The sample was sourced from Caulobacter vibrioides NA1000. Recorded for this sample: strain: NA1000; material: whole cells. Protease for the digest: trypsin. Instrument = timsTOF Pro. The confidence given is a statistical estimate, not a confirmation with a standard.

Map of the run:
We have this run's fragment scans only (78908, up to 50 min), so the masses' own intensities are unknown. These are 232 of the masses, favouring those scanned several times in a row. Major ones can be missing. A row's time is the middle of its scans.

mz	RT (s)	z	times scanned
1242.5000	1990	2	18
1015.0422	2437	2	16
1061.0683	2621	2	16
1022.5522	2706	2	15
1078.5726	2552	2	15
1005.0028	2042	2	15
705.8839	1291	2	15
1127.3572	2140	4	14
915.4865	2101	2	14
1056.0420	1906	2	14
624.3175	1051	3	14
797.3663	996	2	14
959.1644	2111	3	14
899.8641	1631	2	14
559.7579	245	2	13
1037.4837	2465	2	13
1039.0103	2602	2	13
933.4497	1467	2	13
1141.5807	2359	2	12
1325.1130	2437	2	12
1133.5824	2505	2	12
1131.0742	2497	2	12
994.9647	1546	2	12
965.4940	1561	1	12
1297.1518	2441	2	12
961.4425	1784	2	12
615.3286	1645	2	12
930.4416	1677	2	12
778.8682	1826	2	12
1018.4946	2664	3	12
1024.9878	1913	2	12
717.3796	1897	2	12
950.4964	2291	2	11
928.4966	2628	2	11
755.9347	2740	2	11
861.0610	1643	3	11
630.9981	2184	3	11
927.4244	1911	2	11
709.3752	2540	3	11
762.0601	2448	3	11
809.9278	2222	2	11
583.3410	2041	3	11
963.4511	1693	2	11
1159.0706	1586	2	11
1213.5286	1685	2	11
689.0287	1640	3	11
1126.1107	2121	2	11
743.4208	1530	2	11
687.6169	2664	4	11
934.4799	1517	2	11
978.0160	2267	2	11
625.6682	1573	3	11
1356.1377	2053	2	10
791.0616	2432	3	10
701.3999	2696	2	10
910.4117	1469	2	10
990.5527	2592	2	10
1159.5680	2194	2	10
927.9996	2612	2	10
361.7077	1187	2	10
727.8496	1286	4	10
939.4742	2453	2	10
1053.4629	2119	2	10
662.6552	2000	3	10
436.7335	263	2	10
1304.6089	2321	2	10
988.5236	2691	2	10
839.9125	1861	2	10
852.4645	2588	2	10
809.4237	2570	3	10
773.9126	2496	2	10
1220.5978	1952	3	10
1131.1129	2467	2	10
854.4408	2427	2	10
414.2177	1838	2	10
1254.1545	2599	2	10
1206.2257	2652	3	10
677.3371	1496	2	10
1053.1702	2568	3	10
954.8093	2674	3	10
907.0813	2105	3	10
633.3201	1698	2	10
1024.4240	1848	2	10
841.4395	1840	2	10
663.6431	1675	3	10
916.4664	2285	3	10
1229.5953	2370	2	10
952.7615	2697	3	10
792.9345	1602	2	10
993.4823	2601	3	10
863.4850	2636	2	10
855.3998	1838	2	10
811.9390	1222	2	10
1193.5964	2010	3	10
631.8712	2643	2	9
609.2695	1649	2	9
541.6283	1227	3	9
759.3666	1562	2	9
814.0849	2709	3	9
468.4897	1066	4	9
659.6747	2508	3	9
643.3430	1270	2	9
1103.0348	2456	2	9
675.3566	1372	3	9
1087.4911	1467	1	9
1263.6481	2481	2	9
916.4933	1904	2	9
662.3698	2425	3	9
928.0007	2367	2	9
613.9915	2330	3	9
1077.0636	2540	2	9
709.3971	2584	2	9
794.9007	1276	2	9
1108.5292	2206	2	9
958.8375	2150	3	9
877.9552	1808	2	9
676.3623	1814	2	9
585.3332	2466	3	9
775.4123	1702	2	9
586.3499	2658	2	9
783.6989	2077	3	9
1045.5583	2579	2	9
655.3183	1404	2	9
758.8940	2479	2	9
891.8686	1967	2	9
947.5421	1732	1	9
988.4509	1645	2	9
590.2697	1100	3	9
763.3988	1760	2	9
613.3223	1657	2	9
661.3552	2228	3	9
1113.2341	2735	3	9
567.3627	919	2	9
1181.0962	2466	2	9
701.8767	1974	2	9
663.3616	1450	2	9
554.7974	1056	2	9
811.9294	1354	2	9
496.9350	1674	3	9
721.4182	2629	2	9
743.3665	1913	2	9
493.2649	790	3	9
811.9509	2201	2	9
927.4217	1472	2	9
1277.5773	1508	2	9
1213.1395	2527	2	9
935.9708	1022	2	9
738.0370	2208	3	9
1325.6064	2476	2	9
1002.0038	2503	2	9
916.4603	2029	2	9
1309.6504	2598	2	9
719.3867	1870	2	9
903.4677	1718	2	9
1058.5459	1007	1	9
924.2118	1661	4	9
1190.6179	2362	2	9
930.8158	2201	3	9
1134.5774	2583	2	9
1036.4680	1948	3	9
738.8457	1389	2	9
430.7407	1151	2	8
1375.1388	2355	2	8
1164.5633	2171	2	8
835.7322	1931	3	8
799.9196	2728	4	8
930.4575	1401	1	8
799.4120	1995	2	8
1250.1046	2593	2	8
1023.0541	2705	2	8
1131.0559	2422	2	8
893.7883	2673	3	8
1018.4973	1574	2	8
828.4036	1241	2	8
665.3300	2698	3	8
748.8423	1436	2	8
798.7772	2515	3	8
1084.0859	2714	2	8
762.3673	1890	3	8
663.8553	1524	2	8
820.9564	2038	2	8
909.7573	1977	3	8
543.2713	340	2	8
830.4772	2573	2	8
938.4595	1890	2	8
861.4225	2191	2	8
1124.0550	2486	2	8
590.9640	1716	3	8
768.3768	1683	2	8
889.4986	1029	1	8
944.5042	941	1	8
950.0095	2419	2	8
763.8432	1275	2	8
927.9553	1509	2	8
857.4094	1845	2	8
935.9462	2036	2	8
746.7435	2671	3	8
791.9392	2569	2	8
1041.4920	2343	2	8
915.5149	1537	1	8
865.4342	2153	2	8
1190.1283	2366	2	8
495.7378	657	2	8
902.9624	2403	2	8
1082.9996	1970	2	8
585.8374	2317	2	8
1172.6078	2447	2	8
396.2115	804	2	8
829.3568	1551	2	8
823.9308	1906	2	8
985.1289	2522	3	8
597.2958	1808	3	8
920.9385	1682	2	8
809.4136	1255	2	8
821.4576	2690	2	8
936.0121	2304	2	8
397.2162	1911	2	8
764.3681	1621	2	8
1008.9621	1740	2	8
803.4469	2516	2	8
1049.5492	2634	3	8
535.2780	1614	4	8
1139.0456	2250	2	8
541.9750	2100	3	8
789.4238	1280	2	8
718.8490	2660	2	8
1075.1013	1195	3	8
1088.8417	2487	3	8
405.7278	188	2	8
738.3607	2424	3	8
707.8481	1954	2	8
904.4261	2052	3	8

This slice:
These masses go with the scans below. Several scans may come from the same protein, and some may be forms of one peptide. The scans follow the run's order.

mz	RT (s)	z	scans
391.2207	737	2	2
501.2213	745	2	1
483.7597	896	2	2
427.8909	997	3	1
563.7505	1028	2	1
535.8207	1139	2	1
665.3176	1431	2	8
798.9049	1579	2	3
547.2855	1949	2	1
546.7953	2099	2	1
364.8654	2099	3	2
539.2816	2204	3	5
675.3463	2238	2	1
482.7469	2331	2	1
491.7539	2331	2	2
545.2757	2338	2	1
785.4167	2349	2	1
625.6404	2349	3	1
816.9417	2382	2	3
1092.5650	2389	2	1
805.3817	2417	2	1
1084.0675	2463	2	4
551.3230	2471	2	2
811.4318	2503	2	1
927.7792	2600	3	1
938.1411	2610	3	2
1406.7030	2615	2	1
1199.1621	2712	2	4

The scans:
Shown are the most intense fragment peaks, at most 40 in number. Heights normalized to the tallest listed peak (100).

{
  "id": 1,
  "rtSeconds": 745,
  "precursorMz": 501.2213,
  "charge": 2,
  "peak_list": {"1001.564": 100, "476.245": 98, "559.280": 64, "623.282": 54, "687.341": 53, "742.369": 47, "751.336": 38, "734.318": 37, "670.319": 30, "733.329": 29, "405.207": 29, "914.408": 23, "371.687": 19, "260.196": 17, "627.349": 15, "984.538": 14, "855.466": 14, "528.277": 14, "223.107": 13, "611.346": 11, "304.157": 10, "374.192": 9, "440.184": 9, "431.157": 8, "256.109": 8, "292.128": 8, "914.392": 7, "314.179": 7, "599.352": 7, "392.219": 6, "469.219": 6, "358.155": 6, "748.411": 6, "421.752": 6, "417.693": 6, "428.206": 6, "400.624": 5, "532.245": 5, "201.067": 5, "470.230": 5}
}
Hits:
  SYQM(+15.99)ATER (0.99)
Protein: Glycosyltransferase (CCNA_00466, A0A0H3C5G9)
Peak identities:
| m/z | ion |
|---|---|
| 304.157 | y2 |
| 405.207 | y3 |
| 476.245 | y4 |
| 623.282 | y5 |
| 751.336 | y6 |
| 914.408 | y7 |
| 559.280 | y5-CH4SO |
| 687.341 | y6-CH4SO |
| 733.329 | y6-H2O |
| 734.318 | y6-NH3 |
| 223.107 | a2 |
| 469.219 | p-CH4SO++ |
Further peaks fit a co-eluting peptide: RPHHVDLK (2+), giving y2 260.196, b4 528.277, y5 611.346, b5 627.349, b6 742.369, y6 748.411

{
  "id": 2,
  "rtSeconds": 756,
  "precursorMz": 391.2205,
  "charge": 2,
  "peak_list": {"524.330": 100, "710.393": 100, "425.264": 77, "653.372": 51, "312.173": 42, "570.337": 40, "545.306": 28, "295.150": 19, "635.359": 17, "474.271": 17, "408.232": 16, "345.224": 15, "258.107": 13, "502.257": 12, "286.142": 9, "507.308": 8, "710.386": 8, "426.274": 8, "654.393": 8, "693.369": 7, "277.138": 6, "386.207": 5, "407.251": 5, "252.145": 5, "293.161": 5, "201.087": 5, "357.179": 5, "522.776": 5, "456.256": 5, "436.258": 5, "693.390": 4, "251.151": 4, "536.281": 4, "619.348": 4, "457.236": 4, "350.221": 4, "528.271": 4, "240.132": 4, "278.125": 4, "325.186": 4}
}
Hits:
  AGEVIHR (0.99)
Protein: Sensor protein FixL (fixL, A0A0H3C7U2)
Peak identities:
| m/z | ion |
|---|---|
| 312.173 | y2 |
| 425.264 | y3 |
| 524.330 | y4 |
| 653.372 | y5 |
| 710.393 | y6 |
| 258.107 | b3 |
| 357.179 | b4 |
| 295.150 | y2-NH3 |
| 407.251 | y3-H2O |
| 408.232 | y3-NH3 |
| 507.308 | y4-NH3 |
| 635.359 | y5-H2O |
| 693.369 | y6-NH3 |
| 251.151 | int. IH |
| 286.142 | int. GEV |
| 350.221 | int. VIH |

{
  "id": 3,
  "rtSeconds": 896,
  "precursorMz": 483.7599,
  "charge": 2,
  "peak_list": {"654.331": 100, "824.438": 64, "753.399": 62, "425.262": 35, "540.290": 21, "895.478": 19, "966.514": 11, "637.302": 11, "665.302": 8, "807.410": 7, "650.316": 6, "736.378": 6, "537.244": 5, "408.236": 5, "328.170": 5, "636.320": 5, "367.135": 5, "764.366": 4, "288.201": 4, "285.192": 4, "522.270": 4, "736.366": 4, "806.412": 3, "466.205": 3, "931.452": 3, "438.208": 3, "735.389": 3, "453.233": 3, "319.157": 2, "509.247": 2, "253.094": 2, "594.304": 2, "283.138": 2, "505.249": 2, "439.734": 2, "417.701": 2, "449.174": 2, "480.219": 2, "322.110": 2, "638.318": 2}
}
Hits:
  AAAVNDHLR (0.99)
Protein: Sensor protein FixL (fixL, A0A0H3C7U2)
Peak identities:
| m/z | ion |
|---|---|
| 288.201 | y2 |
| 425.262 | y3 |
| 540.290 | y4 |
| 654.331 | y5 |
| 753.399 | y6 |
| 824.438 | y7 |
| 895.478 | y8 |
| 408.236 | y3-NH3 |
| 636.320 | y5-H2O |
| 637.302 | y5-NH3 |
| 319.157 | y5-NH3++ |
| 735.389 | y6-H2O |
| 736.378 | y6-NH3 |
| 807.410 | y7-NH3 |
| 966.514 | p |
| 253.094 | int. DH |
| 367.135 | int. NDH |
| 466.205 | int. VNDH |
| 480.219 | int. NDHL |

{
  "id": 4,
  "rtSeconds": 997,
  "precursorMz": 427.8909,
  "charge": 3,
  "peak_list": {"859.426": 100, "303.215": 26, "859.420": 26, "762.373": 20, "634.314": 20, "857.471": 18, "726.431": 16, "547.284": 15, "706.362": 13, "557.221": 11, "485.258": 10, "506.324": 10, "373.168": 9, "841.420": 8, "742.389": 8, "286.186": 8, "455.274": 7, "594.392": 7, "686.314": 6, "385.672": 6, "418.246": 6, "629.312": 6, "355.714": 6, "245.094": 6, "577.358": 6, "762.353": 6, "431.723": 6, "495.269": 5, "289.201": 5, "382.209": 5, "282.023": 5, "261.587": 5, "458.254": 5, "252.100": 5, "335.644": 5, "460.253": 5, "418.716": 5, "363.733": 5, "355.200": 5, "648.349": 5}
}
Hits:
  FFKPGASEDKR (0.99)
Protein: Purine nucleoside phosphorylase (CCNA_00523, A0A0H3C4W1)
Peak identities:
| m/z | ion |
|---|---|
| 303.215 | y2 |
| 547.284 | y4 |
| 634.314 | y5 |
| 762.373 | y7 |
| 859.426 | y8 |
| 648.349 | b6 |
| 286.186 | y2-NH3 |
| 841.420 | y8-H2O |
| 485.258 | y9-H2O++ |
| 373.168 | int. EDK |
| 557.221 | int. PGASED |

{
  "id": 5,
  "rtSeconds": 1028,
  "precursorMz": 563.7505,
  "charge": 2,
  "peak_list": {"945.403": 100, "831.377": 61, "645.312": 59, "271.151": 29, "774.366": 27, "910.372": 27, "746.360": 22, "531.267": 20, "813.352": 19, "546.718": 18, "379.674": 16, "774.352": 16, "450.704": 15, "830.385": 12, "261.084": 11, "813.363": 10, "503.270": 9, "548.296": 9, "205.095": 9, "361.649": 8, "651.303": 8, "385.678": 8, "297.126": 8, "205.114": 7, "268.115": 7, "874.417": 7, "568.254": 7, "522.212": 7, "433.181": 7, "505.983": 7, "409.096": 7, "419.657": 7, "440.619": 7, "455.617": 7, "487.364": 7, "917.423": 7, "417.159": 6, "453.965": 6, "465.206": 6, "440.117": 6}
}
Hits:
  GGRPYNEGNY (0.99)
Protein: Stalk cross-band protein StpA (stpA, A0A0H3CCF8)
Peak identities:
| m/z | ion |
|---|---|
| 271.151 | b3 |
| 531.267 | b5 |
| 645.312 | b6 |
| 774.352 | b7 |
| 831.377 | b8 |
| 945.403 | b9 |
| 813.363 | b8-H2O |
| 503.270 | a5 |
| 746.360 | a7 |
| 917.423 | a9 |

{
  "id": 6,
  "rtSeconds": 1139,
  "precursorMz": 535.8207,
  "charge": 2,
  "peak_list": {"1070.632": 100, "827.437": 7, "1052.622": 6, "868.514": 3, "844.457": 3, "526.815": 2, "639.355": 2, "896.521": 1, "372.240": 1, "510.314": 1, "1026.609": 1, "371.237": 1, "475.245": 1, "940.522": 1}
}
Hits:
  LLSTERPVR (0.90)
Protein: FAD-linked oxidoreductase (CCNA_01277, A0A0H3C651)
Peak identities:
| m/z | ion |
|---|---|
| 371.237 | y3 |
| 844.457 | y7 |
| 896.521 | b8 |
| 510.314 | y4-NH3 |
| 639.355 | y5-NH3 |
| 827.437 | y7-NH3 |
| 940.522 | y8-NH3 |
| 526.815 | p-H2O++ |
| 1070.632 | p |

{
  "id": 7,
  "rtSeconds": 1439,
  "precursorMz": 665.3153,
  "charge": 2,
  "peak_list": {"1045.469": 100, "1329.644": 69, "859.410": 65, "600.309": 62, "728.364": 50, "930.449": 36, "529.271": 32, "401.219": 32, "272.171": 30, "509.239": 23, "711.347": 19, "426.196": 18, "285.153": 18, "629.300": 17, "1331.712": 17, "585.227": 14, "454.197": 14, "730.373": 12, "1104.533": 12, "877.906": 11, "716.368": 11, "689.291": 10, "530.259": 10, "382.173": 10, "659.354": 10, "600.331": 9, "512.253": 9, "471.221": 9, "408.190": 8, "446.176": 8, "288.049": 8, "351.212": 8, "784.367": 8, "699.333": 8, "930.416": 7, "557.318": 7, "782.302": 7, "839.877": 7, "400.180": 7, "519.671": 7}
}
Hits:
  NGIDAMQAQEPR (0.99)
Protein: Sensor protein FixL (fixL, A0A0H3C7U2)
Peak identities:
| m/z | ion |
|---|---|
| 272.171 | y2 |
| 401.219 | y3 |
| 529.271 | y4 |
| 600.309 | y5 |
| 728.364 | y6 |
| 859.410 | y7 |
| 930.449 | y8 |
| 1045.469 | y9 |
| 285.153 | b3 |
| 400.180 | b4 |
| 471.221 | b5 |
| 512.253 | y4-NH3 |
| 711.347 | y6-NH3 |
| 382.173 | b4-H2O |
| 454.197 | b5-NH3 |
| 585.227 | b6-NH3 |
| 426.196 | int. AQEP |

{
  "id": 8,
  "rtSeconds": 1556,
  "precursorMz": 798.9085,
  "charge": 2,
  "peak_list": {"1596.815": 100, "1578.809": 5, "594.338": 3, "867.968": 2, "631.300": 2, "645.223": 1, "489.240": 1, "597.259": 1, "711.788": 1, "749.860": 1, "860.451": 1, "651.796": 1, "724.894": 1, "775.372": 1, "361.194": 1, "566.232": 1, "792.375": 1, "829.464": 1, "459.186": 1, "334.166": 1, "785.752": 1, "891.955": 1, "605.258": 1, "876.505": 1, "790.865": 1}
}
Hits:
  MRDTAESVIPPQPR (0.60)
Protein: Transport permease protein (CCNA_02327, A0A0H3C8S9), if the peptide is right
Peak identities:
| m/z | ion |
|---|---|
| 594.338 | y5 |
| 876.505 | y8-NH3 |
| 1596.815 | p |

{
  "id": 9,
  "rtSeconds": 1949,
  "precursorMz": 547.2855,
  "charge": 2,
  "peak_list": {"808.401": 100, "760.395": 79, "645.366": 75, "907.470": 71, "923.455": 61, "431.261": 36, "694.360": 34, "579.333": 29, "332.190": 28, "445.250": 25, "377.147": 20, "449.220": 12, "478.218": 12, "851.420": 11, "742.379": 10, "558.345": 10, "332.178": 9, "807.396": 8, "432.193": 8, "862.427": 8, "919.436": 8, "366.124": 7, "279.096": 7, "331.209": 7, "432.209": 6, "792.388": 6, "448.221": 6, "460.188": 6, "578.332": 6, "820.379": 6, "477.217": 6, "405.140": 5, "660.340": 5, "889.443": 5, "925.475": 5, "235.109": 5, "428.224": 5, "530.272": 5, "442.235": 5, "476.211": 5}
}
Hits:
  GIYDSLNVGR (0.99)
Protein: Purine nucleoside phosphorylase (CCNA_00523, A0A0H3C4W1)
Peak identities:
| m/z | ion |
|---|---|
| 331.209 | y3 |
| 445.250 | y4 |
| 645.366 | y6 |
| 760.395 | y7 |
| 923.455 | y8 |
| 862.427 | b8 |
| 428.224 | y4-NH3 |
| 742.379 | y7-H2O |
Further peaks fit a co-eluting peptide: ALVNDFVGQK (2+), giving y3 332.190, y4 431.261, y5 578.332, y7 807.396

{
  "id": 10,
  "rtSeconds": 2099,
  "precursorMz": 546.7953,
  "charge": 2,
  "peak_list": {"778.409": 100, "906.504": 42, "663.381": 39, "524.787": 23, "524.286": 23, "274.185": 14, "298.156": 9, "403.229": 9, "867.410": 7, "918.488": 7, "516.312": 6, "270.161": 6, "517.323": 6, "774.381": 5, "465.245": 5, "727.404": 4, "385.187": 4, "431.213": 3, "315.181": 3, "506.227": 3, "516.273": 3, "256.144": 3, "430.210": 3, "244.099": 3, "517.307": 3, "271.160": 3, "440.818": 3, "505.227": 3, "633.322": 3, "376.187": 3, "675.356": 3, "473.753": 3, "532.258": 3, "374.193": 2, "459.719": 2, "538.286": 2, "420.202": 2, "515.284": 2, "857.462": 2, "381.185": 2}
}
Hits:
  WKDFLEVR (0.99)
Protein: FAD-linked oxidoreductase (CCNA_01277, A0A0H3C651)
Peak identities:
| m/z | ion |
|---|---|
| 274.185 | y2 |
| 403.229 | y3 |
| 516.312 | y4 |
| 663.381 | y5 |
| 778.409 | y6 |
| 906.504 | y7 |
| 315.181 | b2 |
| 430.210 | b3 |
| 298.156 | b2-NH3 |
| 538.286 | p-NH3++ |
| 376.187 | int. DFL |
| 505.227 | int. DFLE |

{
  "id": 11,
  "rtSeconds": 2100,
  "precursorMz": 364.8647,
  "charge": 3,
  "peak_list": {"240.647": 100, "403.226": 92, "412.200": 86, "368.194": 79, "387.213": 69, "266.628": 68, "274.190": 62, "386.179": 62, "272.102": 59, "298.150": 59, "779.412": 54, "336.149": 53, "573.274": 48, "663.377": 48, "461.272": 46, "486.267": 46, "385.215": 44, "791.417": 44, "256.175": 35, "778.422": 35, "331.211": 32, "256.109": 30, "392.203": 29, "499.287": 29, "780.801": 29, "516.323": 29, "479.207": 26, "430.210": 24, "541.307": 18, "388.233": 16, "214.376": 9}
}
Same neutral mass as scan 10, in a different charge state and at about the same time. Shared peaks include scan 10's b3, y2, y3, y4, y5 and y6.
Hits:
  WKDFLEVR (0.99)
Protein: FAD-linked oxidoreductase (CCNA_01277, A0A0H3C651)
Peak identities:
| m/z | ion |
|---|---|
| 274.190 | y2 |
| 403.226 | y3 |
| 516.323 | y4 |
| 663.377 | y5 |
| 778.422 | y6 |
| 430.210 | b3 |
| 385.215 | y3-H2O |
| 499.287 | y4-NH3 |
| 298.150 | b2-NH3 |
| 412.200 | b3-H2O |

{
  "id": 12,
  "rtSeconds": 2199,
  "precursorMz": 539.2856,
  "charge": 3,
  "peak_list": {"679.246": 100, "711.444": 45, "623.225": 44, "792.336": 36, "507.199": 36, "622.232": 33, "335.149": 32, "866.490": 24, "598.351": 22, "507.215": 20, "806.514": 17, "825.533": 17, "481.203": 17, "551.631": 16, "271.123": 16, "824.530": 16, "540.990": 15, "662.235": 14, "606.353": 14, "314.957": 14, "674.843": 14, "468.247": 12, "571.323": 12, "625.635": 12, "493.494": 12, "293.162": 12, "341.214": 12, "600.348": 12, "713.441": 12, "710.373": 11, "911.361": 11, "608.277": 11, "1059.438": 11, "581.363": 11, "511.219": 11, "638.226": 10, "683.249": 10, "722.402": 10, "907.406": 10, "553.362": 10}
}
Hits:
  EKLNIIIIGDGDC(+57.02)R (0.99)
Protein: Glycosyltransferase (CCNA_00466, A0A0H3C5G9)
Peak identities:
| m/z | ion |
|---|---|
| 335.149 | y2 |
| 507.199 | y4 |
| 622.232 | y5 |
| 679.246 | y6 |
| 792.336 | y7 |
| 598.351 | b5 |
| 711.444 | b6 |
| 824.530 | b7 |
| 468.247 | b4-NH3 |
| 806.514 | b7-H2O |

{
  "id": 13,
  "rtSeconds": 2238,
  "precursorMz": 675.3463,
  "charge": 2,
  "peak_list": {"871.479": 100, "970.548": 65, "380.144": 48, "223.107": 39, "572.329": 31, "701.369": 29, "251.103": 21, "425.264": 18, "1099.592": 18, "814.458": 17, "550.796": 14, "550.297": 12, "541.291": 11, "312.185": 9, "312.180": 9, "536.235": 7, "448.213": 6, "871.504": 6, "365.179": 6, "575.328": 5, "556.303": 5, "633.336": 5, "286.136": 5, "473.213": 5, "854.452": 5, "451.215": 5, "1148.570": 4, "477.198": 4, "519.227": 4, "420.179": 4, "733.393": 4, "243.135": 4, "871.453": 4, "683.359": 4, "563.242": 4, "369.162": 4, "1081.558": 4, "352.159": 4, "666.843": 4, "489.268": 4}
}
Hits:
  SYEVGLEFLHR (0.99)
Protein: Purine nucleoside phosphorylase (CCNA_00523, A0A0H3C4W1)
Peak identities:
| m/z | ion |
|---|---|
| 312.180 | y2 |
| 425.264 | y3 |
| 572.329 | y4 |
| 701.369 | y5 |
| 814.458 | y6 |
| 871.479 | y7 |
| 970.548 | y8 |
| 1099.592 | y9 |
| 550.297 | y9++ |
| 251.103 | b2 |
| 380.144 | b3 |
| 536.235 | b5 |
| 683.359 | y5-H2O |
| 854.452 | y7-NH3 |
| 541.291 | y9-H2O++ |
| 223.107 | a2 |
| 666.843 | p-NH3++ |
| 243.135 | int. LE |
| 550.796 | y9++ 13C |

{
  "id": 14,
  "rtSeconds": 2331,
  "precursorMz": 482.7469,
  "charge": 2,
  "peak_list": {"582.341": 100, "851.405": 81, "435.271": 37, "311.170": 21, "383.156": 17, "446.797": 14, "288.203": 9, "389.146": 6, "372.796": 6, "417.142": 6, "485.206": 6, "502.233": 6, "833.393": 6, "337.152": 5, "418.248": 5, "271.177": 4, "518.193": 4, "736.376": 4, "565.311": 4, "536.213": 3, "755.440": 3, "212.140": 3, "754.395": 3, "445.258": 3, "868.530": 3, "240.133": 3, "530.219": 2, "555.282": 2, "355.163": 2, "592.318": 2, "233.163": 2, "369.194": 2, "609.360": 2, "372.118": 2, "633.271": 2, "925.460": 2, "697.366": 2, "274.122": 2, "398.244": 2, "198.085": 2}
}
Hits:
  LD(-18.01)GDFFLR (0.90)
Protein: Glycosyltransferase (CCNA_00466, A0A0H3C5G9)
Peak identities:
| m/z | ion |
|---|---|
| 288.203 | y2 |
| 435.271 | y3 |
| 582.341 | y4 |
| 697.366 | y5 |
| 754.395 | y6 |
| 851.405 | y7 |
| 383.156 | b4 |
| 530.219 | b5 |
| 271.177 | y2-NH3 |
| 418.248 | y3-NH3 |
| 565.311 | y4-NH3 |
| 736.376 | y6-H2O |
| 833.393 | y7-H2O |
| 240.133 | a3 |
| 355.163 | a4 |
| 502.233 | a5 |
| 417.142 | int. D(-18.01)GDF |

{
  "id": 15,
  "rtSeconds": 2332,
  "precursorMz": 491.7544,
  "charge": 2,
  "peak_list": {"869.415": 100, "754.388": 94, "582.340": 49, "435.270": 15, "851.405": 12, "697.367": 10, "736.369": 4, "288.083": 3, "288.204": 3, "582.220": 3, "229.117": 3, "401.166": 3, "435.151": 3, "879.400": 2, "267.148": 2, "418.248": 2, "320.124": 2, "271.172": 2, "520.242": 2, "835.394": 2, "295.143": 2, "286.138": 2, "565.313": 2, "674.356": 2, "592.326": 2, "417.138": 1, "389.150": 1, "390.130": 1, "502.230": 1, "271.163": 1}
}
Relative to scan 14, the neutral mass is about 18.01 Da heavier. Recurring here: that scan's y2, y3, y4, y5 and y6. Moved by the same mass: that scan's b4 to 401.166, y7 to 869.415.
Hits:
  LDGDFFLR (0.99)
Protein: Glycosyltransferase (CCNA_00466, A0A0H3C5G9)
Peak identities:
| m/z | ion |
|---|---|
| 288.204 | y2 |
| 435.270 | y3 |
| 582.340 | y4 |
| 697.367 | y5 |
| 754.388 | y6 |
| 869.415 | y7 |
| 229.117 | b2 |
| 286.138 | b3 |
| 401.166 | b4 |
| 271.172 | y2-NH3 |
| 418.248 | y3-NH3 |
| 565.313 | y4-NH3 |
| 736.369 | y6-H2O |
| 851.405 | y7-H2O |
| 267.148 | int. FF-CO |
| 288.083 | int. DGD |
| 295.143 | int. FF |
| 320.124 | int. GDF |
| 435.151 | int. DGDF |

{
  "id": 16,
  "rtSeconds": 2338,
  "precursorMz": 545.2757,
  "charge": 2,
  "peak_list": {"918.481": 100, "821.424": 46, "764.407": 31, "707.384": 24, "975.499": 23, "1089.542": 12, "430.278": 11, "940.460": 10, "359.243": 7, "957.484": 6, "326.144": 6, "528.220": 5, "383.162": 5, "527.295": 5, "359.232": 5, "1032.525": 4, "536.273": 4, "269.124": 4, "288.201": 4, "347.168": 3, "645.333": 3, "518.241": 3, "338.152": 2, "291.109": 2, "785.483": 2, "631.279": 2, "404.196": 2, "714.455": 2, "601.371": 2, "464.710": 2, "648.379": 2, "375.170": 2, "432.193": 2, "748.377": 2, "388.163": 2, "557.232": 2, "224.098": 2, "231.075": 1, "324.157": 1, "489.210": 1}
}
Hits:
  MREAGDAIAR (0.45)
Protein: Stalk cross-band protein StpA (stpA, A0A0H3CCF8), if the peptide is right
Peak identities:
| m/z | ion |
|---|---|
| 359.243 | y3 |
| 430.278 | y4 |
| 527.295 | y5-H2O |
| 528.220 | b5-NH3 |
| 536.273 | p-H2O++ |
| 1089.542 | p |

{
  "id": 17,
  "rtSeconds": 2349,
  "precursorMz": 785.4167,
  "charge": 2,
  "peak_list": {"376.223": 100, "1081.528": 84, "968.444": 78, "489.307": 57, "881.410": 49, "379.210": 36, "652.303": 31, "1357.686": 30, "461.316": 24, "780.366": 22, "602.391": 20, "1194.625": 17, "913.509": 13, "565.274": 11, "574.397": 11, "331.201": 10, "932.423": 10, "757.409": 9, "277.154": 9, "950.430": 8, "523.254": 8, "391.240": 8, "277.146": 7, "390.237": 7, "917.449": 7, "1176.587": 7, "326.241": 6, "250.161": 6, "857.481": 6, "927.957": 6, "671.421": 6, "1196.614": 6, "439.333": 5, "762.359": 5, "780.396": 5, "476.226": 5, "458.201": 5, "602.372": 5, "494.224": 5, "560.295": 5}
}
Hits:
  VIYILSTQSADGFR (0.99)
Protein: Stalk cross-band protein StpA (stpA, A0A0H3CCF8)
Peak identities:
| m/z | ion |
|---|---|
| 379.210 | y3 |
| 565.274 | y5 |
| 652.303 | y6 |
| 780.366 | y7 |
| 881.410 | y8 |
| 968.444 | y9 |
| 1081.528 | y10 |
| 1357.686 | y12 |
| 376.223 | b3 |
| 489.307 | b4 |
| 602.391 | b5 |
| 476.226 | y4-H2O |
| 762.359 | y7-H2O |
| 950.430 | y9-H2O |
| 461.316 | a4 |
| 574.397 | a5 |
| 277.154 | int. IY |
| 390.237 | int. IYI |

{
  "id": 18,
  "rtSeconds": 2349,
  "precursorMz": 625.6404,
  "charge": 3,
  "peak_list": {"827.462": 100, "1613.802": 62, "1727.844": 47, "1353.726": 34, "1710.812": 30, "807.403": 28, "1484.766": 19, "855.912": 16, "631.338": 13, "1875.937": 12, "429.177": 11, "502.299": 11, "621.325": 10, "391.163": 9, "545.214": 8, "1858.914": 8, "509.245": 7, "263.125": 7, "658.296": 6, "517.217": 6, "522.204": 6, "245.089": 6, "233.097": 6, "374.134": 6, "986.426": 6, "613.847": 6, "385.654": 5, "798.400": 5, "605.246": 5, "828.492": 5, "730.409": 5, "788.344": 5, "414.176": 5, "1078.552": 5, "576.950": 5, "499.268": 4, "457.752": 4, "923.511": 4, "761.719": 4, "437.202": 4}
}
Hits:
  FNEMEFHLPVENQLK (0.99)
Protein: FAD-linked oxidoreductase (CCNA_01277, A0A0H3C651)
Peak identities:
| m/z | ion |
|---|---|
| 502.299 | y4 |
| 631.338 | y5 |
| 730.409 | y6 |
| 827.462 | y7 |
| 1353.726 | y11 |
| 1484.766 | y12 |
| 1613.802 | y13 |
| 807.403 | y13++ |
| 1727.844 | y14 |
| 391.163 | b3 |
| 522.204 | b4 |
| 923.511 | y8-NH3 |
| 798.400 | y13-H2O++ |
| 245.089 | b2-NH3 |
| 374.134 | b3-NH3 |
| 1710.812 | b14-H2O |
| 414.176 | int. EFH |

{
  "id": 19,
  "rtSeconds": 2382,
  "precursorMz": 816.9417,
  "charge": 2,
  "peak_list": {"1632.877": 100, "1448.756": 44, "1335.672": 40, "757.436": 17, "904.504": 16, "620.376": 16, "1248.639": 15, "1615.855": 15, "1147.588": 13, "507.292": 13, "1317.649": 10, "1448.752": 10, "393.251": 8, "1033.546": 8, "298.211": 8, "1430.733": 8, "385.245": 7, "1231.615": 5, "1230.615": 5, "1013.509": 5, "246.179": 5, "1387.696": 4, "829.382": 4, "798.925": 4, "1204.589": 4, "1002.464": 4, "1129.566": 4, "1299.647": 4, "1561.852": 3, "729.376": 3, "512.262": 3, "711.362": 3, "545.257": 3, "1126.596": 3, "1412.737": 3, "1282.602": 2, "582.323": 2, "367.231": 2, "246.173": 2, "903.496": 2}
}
Hits:
  AILSTNEFHLNFVK (0.99)
Protein: Glycosyltransferase (CCNA_00466, A0A0H3C5G9)
Peak identities:
| m/z | ion |
|---|---|
| 246.179 | y2 |
| 393.251 | y3 |
| 507.292 | y4 |
| 620.376 | y5 |
| 757.436 | y6 |
| 904.504 | y7 |
| 1033.546 | y8 |
| 1147.588 | y9 |
| 1248.639 | y10 |
| 1335.672 | y11 |
| 1448.752 | y12 |
| 1561.852 | y13 |
| 298.211 | b3 |
| 385.245 | b4 |
| 729.376 | b7 |
| 1013.509 | b9 |
| 1126.596 | b10 |
| 1387.696 | b12 |
| 1129.566 | y9-H2O |
| 1230.615 | y10-H2O |
| 1231.615 | y10-NH3 |
| 1317.649 | y11-H2O |
| 1430.733 | y12-H2O |
| 367.231 | b4-H2O |
| 582.323 | b6-H2O |
| 711.362 | b7-H2O |
| 1632.877 | p |
| 512.262 | int. FHLN |

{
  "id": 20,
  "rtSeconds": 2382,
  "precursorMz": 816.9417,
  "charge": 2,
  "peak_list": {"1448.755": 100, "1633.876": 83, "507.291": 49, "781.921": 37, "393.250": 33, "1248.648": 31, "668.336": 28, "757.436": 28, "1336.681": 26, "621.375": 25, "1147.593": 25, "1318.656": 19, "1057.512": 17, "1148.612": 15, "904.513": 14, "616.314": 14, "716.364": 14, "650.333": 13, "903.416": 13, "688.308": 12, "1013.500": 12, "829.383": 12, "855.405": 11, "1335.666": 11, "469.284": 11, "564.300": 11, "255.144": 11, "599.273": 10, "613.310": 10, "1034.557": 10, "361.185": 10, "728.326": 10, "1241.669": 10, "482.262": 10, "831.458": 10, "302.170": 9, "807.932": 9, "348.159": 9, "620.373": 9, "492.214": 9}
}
Same precursor as scan 19 and at about the same time. The peaks in common include that scan's y4, y5, y6, y7, y9, y10, y11 and y12.
Hits:
  AILSTNEFHLNFVK (0.99)
Protein: Glycosyltransferase (CCNA_00466, A0A0H3C5G9)
Peak identities:
| m/z | ion |
|---|---|
| 393.250 | y3 |
| 507.291 | y4 |
| 620.373 | y5 |
| 757.436 | y6 |
| 904.513 | y7 |
| 1147.593 | y9 |
| 1248.648 | y10 |
| 1335.666 | y11 |
| 668.336 | y11++ |
| 1448.755 | y12 |
| 1013.500 | b9 |
| 616.314 | y10-NH3++ |
| 1318.656 | y11-NH3 |
| 716.364 | y12-NH3++ |
| 807.932 | p-H2O++ |
| 302.170 | int. LST |
| 361.185 | int. NFV |

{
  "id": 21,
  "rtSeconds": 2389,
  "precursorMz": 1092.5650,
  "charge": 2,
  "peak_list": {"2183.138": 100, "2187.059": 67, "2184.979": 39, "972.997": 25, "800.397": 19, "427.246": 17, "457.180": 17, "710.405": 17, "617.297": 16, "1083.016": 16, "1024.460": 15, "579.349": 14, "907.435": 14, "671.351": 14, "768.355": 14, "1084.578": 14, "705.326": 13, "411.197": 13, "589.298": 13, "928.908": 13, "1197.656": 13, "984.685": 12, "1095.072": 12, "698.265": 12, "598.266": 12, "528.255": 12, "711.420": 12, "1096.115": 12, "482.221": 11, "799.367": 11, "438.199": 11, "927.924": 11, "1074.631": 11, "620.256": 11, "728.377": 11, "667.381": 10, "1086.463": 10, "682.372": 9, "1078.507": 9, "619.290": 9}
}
Hits:
  M(+15.99)VELGASPANITGVVGPC(+57.02)IGPK isolated at M+1 (0.60)
Protein: Purine nucleoside phosphorylase (CCNA_00523, A0A0H3C4W1), if the peptide is right
Peak identities:
| m/z | ion |
|---|---|
| 671.351 | y6 |
| 728.377 | y7 |
| 1084.578 | y11 |
| 1197.656 | y12 |
| 617.297 | b6 |
| 528.255 | b5-H2O |
| 589.298 | a6 |

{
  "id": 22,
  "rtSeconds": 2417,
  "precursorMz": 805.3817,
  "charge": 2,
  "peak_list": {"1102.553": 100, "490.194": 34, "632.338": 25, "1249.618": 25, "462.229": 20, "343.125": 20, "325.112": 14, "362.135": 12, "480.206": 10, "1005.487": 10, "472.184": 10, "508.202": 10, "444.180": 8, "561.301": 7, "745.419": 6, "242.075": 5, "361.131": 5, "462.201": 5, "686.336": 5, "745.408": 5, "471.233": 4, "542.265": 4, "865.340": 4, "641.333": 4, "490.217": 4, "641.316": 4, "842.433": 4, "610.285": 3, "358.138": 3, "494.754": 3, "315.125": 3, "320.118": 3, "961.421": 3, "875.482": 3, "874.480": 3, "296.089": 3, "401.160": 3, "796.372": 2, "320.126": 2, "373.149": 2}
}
Hits:
  DGSTFPMELAVGETR (0.99)
Protein: Sensor protein FixL (fixL, A0A0H3C7U2)
Peak identities:
| m/z | ion |
|---|---|
| 462.229 | y4 |
| 561.301 | y5 |
| 632.338 | y6 |
| 745.419 | y7 |
| 1005.487 | y9 |
| 1102.553 | y10 |
| 1249.618 | y11 |
| 361.131 | b4 |
| 508.202 | b5 |
| 865.340 | b8 |
| 242.075 | b3-H2O |
| 343.125 | b4-H2O |
| 490.194 | b5-H2O |
| 480.206 | a5 |
| 796.372 | p-H2O++ |
| 542.265 | int. PMELA |
| 641.333 | int. PMELAV |

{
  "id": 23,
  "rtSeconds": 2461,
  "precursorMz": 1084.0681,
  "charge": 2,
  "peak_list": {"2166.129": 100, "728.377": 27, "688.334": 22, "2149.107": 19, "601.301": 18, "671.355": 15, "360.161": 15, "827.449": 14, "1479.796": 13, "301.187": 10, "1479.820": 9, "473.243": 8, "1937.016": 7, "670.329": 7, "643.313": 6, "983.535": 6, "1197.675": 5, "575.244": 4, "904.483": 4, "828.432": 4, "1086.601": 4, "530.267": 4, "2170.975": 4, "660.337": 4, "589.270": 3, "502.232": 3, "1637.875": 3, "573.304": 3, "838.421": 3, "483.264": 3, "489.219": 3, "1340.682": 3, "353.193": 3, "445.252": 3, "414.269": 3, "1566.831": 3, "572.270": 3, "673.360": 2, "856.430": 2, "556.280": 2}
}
Hits:
  MVELGASPANITGVVGPC(+57.02)IGPK (0.99)
Protein: Purine nucleoside phosphorylase (CCNA_00523, A0A0H3C4W1)
Peak identities:
| m/z | ion |
|---|---|
| 301.187 | y3 |
| 414.269 | y4 |
| 671.355 | y6 |
| 728.377 | y7 |
| 827.449 | y8 |
| 983.535 | y10 |
| 1197.675 | y12 |
| 1479.796 | y15 |
| 1566.831 | y16 |
| 1637.875 | y17 |
| 904.483 | y19++ |
| 1937.016 | y20 |
| 360.161 | b3 |
| 473.243 | b4 |
| 530.267 | b5 |
| 601.301 | b6 |
| 688.334 | b7 |
| 856.430 | b9 |
| 1340.682 | b14 |
| 670.329 | b7-H2O |
| 838.421 | b9-H2O |
| 573.304 | a6 |
| 660.337 | a7 |
| 828.432 | a9 |

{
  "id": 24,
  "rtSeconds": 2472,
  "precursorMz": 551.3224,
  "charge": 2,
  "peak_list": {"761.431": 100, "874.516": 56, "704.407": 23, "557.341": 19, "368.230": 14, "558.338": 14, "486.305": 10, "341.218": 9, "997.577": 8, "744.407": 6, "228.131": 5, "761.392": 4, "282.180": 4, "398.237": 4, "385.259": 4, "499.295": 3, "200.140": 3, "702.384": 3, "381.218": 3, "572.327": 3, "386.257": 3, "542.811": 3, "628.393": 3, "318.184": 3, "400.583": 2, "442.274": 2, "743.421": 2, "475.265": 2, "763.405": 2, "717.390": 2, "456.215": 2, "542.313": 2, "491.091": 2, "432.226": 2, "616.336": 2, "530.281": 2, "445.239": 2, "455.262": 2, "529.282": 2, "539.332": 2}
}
Hits:
  NLLGFATPLR (0.99)
Protein: FAD-linked oxidoreductase (CCNA_01277, A0A0H3C651)
Peak identities:
| m/z | ion |
|---|---|
| 385.259 | y3 |
| 486.305 | y4 |
| 557.341 | y5 |
| 704.407 | y6 |
| 761.431 | y7 |
| 381.218 | y7++ |
| 874.516 | y8 |
| 228.131 | b2 |
| 341.218 | b3 |
| 398.237 | b4 |
| 616.336 | b6 |
| 717.390 | b7 |
| 368.230 | y3-NH3 |
| 539.332 | y5-H2O |
| 743.421 | y7-H2O |
| 744.407 | y7-NH3 |
| 200.140 | a2 |
| 542.313 | p-H2O++ |
| 542.811 | p-NH3++ |

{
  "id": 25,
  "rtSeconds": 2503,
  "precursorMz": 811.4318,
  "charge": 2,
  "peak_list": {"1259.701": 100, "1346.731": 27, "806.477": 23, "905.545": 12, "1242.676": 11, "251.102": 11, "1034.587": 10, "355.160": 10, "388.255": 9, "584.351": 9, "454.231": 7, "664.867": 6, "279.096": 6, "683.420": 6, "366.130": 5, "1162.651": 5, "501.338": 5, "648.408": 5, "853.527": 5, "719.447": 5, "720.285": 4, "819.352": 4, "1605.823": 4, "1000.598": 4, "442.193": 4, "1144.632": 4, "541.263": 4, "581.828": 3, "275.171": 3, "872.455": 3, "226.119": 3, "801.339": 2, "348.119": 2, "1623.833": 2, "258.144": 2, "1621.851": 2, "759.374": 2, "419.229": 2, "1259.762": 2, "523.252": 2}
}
Hits:
  LANC(+57.02)YFGIVPNVVR (0.90)
Protein: Glycosyltransferase (CCNA_00466, A0A0H3C5G9)
Peak identities:
| m/z | ion |
|---|---|
| 584.351 | y5 |
| 683.420 | y6 |
| 853.527 | y8 |
| 1000.598 | y9 |
| 1621.851 | p |

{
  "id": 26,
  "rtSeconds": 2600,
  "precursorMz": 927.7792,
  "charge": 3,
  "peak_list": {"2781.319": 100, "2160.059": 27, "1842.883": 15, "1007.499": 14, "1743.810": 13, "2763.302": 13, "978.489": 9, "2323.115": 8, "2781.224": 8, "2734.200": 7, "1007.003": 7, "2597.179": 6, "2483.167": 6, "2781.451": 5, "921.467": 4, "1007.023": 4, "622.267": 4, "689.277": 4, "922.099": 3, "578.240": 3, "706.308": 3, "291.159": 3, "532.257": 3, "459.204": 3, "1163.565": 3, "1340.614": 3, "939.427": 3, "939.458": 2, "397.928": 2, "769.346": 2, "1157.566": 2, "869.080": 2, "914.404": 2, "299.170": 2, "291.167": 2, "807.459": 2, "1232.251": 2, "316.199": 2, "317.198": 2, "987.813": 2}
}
Compared with scan 25, this peptide measures about 1159.47 Da heavier. Shifted by that mass: that scan's y5 to 1743.810 (y16 here), y6 to 1842.883 (y17 here), y9 to 2160.059 (y20 here).
Hits:
  LANC(+57.02)YFGIVPNVVRDELDQN(+0.98)GDGSK (0.85)
Protein: Glycosyltransferase (CCNA_00466, A0A0H3C5G9)
Peak identities:
| m/z | ion |
|---|---|
| 291.167 | y3 |
| 578.240 | y6 |
| 706.308 | y7 |
| 1743.810 | y16 |
| 1842.883 | y17 |
| 978.489 | y18++ |
| 1007.003 | y19++ |
| 2160.059 | y20 |
| 2323.115 | y21 |
| 2483.167 | y22 |
| 2597.179 | y23 |
| 299.170 | b3 |
| 459.204 | b4 |
| 622.267 | b5 |
| 769.346 | b6 |
| 939.427 | b8 |
| 689.277 | y7-NH3 |
| 922.099 | p-NH3+++ |
| 2781.319 | p |
| 1007.499 | y19++ 13C |

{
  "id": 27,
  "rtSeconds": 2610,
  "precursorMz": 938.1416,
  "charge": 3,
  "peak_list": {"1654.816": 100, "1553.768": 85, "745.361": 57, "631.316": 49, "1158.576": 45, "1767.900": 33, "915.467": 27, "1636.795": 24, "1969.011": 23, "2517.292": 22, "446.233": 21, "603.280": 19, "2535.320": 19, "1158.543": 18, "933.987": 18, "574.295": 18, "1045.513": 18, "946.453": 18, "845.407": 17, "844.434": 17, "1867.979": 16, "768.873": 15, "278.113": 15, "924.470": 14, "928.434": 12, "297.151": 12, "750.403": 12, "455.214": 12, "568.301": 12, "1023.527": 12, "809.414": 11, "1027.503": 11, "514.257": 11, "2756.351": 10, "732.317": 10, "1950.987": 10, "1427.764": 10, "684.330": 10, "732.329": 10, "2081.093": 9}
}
Hits:
  YNPDIEITVITPAQVDQAVNGGAGVDR (0.99)
Protein: Glycosyltransferase (CCNA_00466, A0A0H3C5G9)
Peak identities:
| m/z | ion |
|---|---|
| 446.233 | y4 |
| 574.295 | y6 |
| 631.316 | y7 |
| 745.361 | y8 |
| 844.434 | y9 |
| 915.467 | y10 |
| 1158.543 | y12 |
| 1553.768 | y16 |
| 1654.816 | y17 |
| 1767.900 | y18 |
| 933.987 | y19++ |
| 2081.093 | y21 |
| 2535.320 | y25 |
| 278.113 | b2 |
| 603.280 | b5 |
| 732.317 | b6 |
| 845.407 | b7 |
| 946.453 | b8 |
| 1045.513 | b9 |
| 1427.764 | b13 |
| 1969.011 | b18 |
| 684.330 | y14-H2O++ |
| 768.873 | y16-NH3++ |
| 1636.795 | y17-H2O |
| 2517.292 | y25-H2O |
| 928.434 | b8-H2O |
| 1027.503 | b9-H2O |
| 1950.987 | b18-H2O |
| 455.214 | int. PDIE |
| 568.301 | int. PDIEI |

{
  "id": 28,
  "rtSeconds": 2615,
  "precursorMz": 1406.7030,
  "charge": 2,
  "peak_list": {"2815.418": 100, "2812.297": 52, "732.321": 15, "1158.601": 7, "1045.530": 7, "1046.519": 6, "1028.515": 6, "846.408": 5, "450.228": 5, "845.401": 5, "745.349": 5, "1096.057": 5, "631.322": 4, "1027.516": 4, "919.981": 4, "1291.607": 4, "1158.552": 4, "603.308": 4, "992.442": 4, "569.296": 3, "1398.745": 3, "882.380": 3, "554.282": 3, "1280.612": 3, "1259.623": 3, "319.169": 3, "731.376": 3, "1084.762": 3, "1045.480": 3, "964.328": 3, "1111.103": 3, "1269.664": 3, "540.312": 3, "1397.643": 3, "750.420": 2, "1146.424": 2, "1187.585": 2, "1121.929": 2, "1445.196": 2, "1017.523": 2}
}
Same neutral mass as scan 27, in a different charge state and at about the same time. Recurring here: scan 27's b6, b7, b9, y7, y8 and y12.
Hits:
  YNPDIEITVITPAQVDQAVNGGAGVDR (0.90)
Protein: Glycosyltransferase (CCNA_00466, A0A0H3C5G9)
Peak identities:
| m/z | ion |
|---|---|
| 631.322 | y7 |
| 745.349 | y8 |
| 1158.552 | y12 |
| 732.321 | b6 |
| 845.401 | b7 |
| 1045.530 | b9 |
| 1158.601 | b10 |
| 1259.623 | y25-NH3++ |
| 1027.516 | b9-H2O |
| 1017.523 | a9 |
| 846.408 | b7 13C |

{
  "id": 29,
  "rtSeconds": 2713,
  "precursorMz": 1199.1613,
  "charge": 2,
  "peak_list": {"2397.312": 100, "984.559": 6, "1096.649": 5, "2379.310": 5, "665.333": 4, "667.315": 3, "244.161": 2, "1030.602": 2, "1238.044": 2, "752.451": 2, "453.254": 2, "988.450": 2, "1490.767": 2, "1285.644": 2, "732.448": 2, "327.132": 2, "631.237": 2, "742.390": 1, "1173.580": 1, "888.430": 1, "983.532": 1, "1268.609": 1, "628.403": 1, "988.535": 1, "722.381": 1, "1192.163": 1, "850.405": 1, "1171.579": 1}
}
Hits:
  QPIPNDPGNALALLPGSNLSLAPK (0.60)
Protein: TonB-dependent receptor (CCNA_03444, A0A0H3CDA5), if the peptide is right
Peak identities:
| m/z | ion |
|---|---|
| 628.403 | y6 |
| 983.532 | y10 |
| 1096.649 | y11 |
| 665.333 | b6 |
| 1171.579 | b12-NH3 |
| 2397.312 | p |

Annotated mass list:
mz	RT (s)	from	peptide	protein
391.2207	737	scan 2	AGEVIHR	fixL
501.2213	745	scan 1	SYQM(+15.99)ATER	Glycosyltransferase (A0A0H3C5G9)
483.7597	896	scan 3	AAAVNDHLR	fixL
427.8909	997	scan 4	FFKPGASEDKR	Purine nucleoside phosphorylase (A0A0H3C4W1)
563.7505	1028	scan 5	GGRPYNEGNY	stpA
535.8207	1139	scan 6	LLSTERPVR	FAD-linked oxidoreductase (A0A0H3C651)
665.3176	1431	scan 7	NGIDAMQAQEPR	fixL
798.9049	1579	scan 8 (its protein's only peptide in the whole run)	MRDTAESVIPPQPR (uncertain)	Transport permease protein (A0A0H3C8S9), if the peptide is right (rests on one peptide)
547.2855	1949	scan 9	GIYDSLNVGR	Purine nucleoside phosphorylase (A0A0H3C4W1)
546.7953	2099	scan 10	WKDFLEVR	FAD-linked oxidoreductase (A0A0H3C651)
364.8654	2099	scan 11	WKDFLEVR	FAD-linked oxidoreductase (A0A0H3C651)
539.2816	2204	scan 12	EKLNIIIIGDGDC(+57.02)R	Glycosyltransferase (A0A0H3C5G9)
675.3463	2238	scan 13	SYEVGLEFLHR	Purine nucleoside phosphorylase (A0A0H3C4W1)
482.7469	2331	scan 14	LD(-18.01)GDFFLR	Glycosyltransferase (A0A0H3C5G9)
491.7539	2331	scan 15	LDGDFFLR	Glycosyltransferase (A0A0H3C5G9)
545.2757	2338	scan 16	MREAGDAIAR (only a guess)	stpA, if the peptide is right
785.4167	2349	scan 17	VIYILSTQSADGFR	stpA
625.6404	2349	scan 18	FNEMEFHLPVENQLK	FAD-linked oxidoreductase (A0A0H3C651)
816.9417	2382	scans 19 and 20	AILSTNEFHLNFVK	Glycosyltransferase (A0A0H3C5G9)
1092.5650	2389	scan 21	M(+15.99)VELGASPANITGVVGPC(+57.02)IGPK isolated at M+1 (uncertain)	Purine nucleoside phosphorylase (A0A0H3C4W1), if the peptide is right
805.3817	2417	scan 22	DGSTFPMELAVGETR	fixL
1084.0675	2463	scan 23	MVELGASPANITGVVGPC(+57.02)IGPK	Purine nucleoside phosphorylase (A0A0H3C4W1)
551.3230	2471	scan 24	NLLGFATPLR	FAD-linked oxidoreductase (A0A0H3C651)
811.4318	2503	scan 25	LANC(+57.02)YFGIVPNVVR	Glycosyltransferase (A0A0H3C5G9)
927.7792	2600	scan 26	LANC(+57.02)YFGIVPNVVRDELDQN(+0.98)GDGSK	Glycosyltransferase (A0A0H3C5G9)
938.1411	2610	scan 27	YNPDIEITVITPAQVDQAVNGGAGVDR	Glycosyltransferase (A0A0H3C5G9)
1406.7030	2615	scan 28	YNPDIEITVITPAQVDQAVNGGAGVDR	Glycosyltransferase (A0A0H3C5G9)
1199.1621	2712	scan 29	QPIPNDPGNALALLPGSNLSLAPK (uncertain)	TonB-dependent receptor (A0A0H3CDA5), if the peptide is right

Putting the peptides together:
- Scans 1, 12, 14, 15, 19, 20, 25, 26, 27 and 28: 7 peptides of Glycosyltransferase (CCNA_00466, A0A0H3C5G9). These scans cover residues 31-57, 74-81, 171-184, 195-219, 262-275 and 383-390 of its 414 residues.
- Scans 2, 3, 7 and 22: 4 peptides of Sensor protein FixL (fixL, A0A0H3C7U2). These scans cover residues 118-126, 208-222, 315-321 and 388-399 of its 495 residues.
- Scans 4, 9, 13 and 23: 4 peptides of Purine nucleoside phosphorylase (CCNA_00523, A0A0H3C4W1). These scans cover residues 34-43, 149-181 and 192-202 of its 261 residues. Scan 21 may belong here too.
- Scans 5 and 17: 2 peptides of Stalk cross-band protein StpA (stpA, A0A0H3CCF8). These scans cover residues 188-201 and 524-533 of its 533 residues. Scan 16 may belong here too.
- Scans 6, 10, 11, 18 and 24: 4 peptides of FAD-linked oxidoreductase (CCNA_01277, A0A0H3C651). These scans cover residues 294-303, 326-349 and 440-447 of its 468 residues.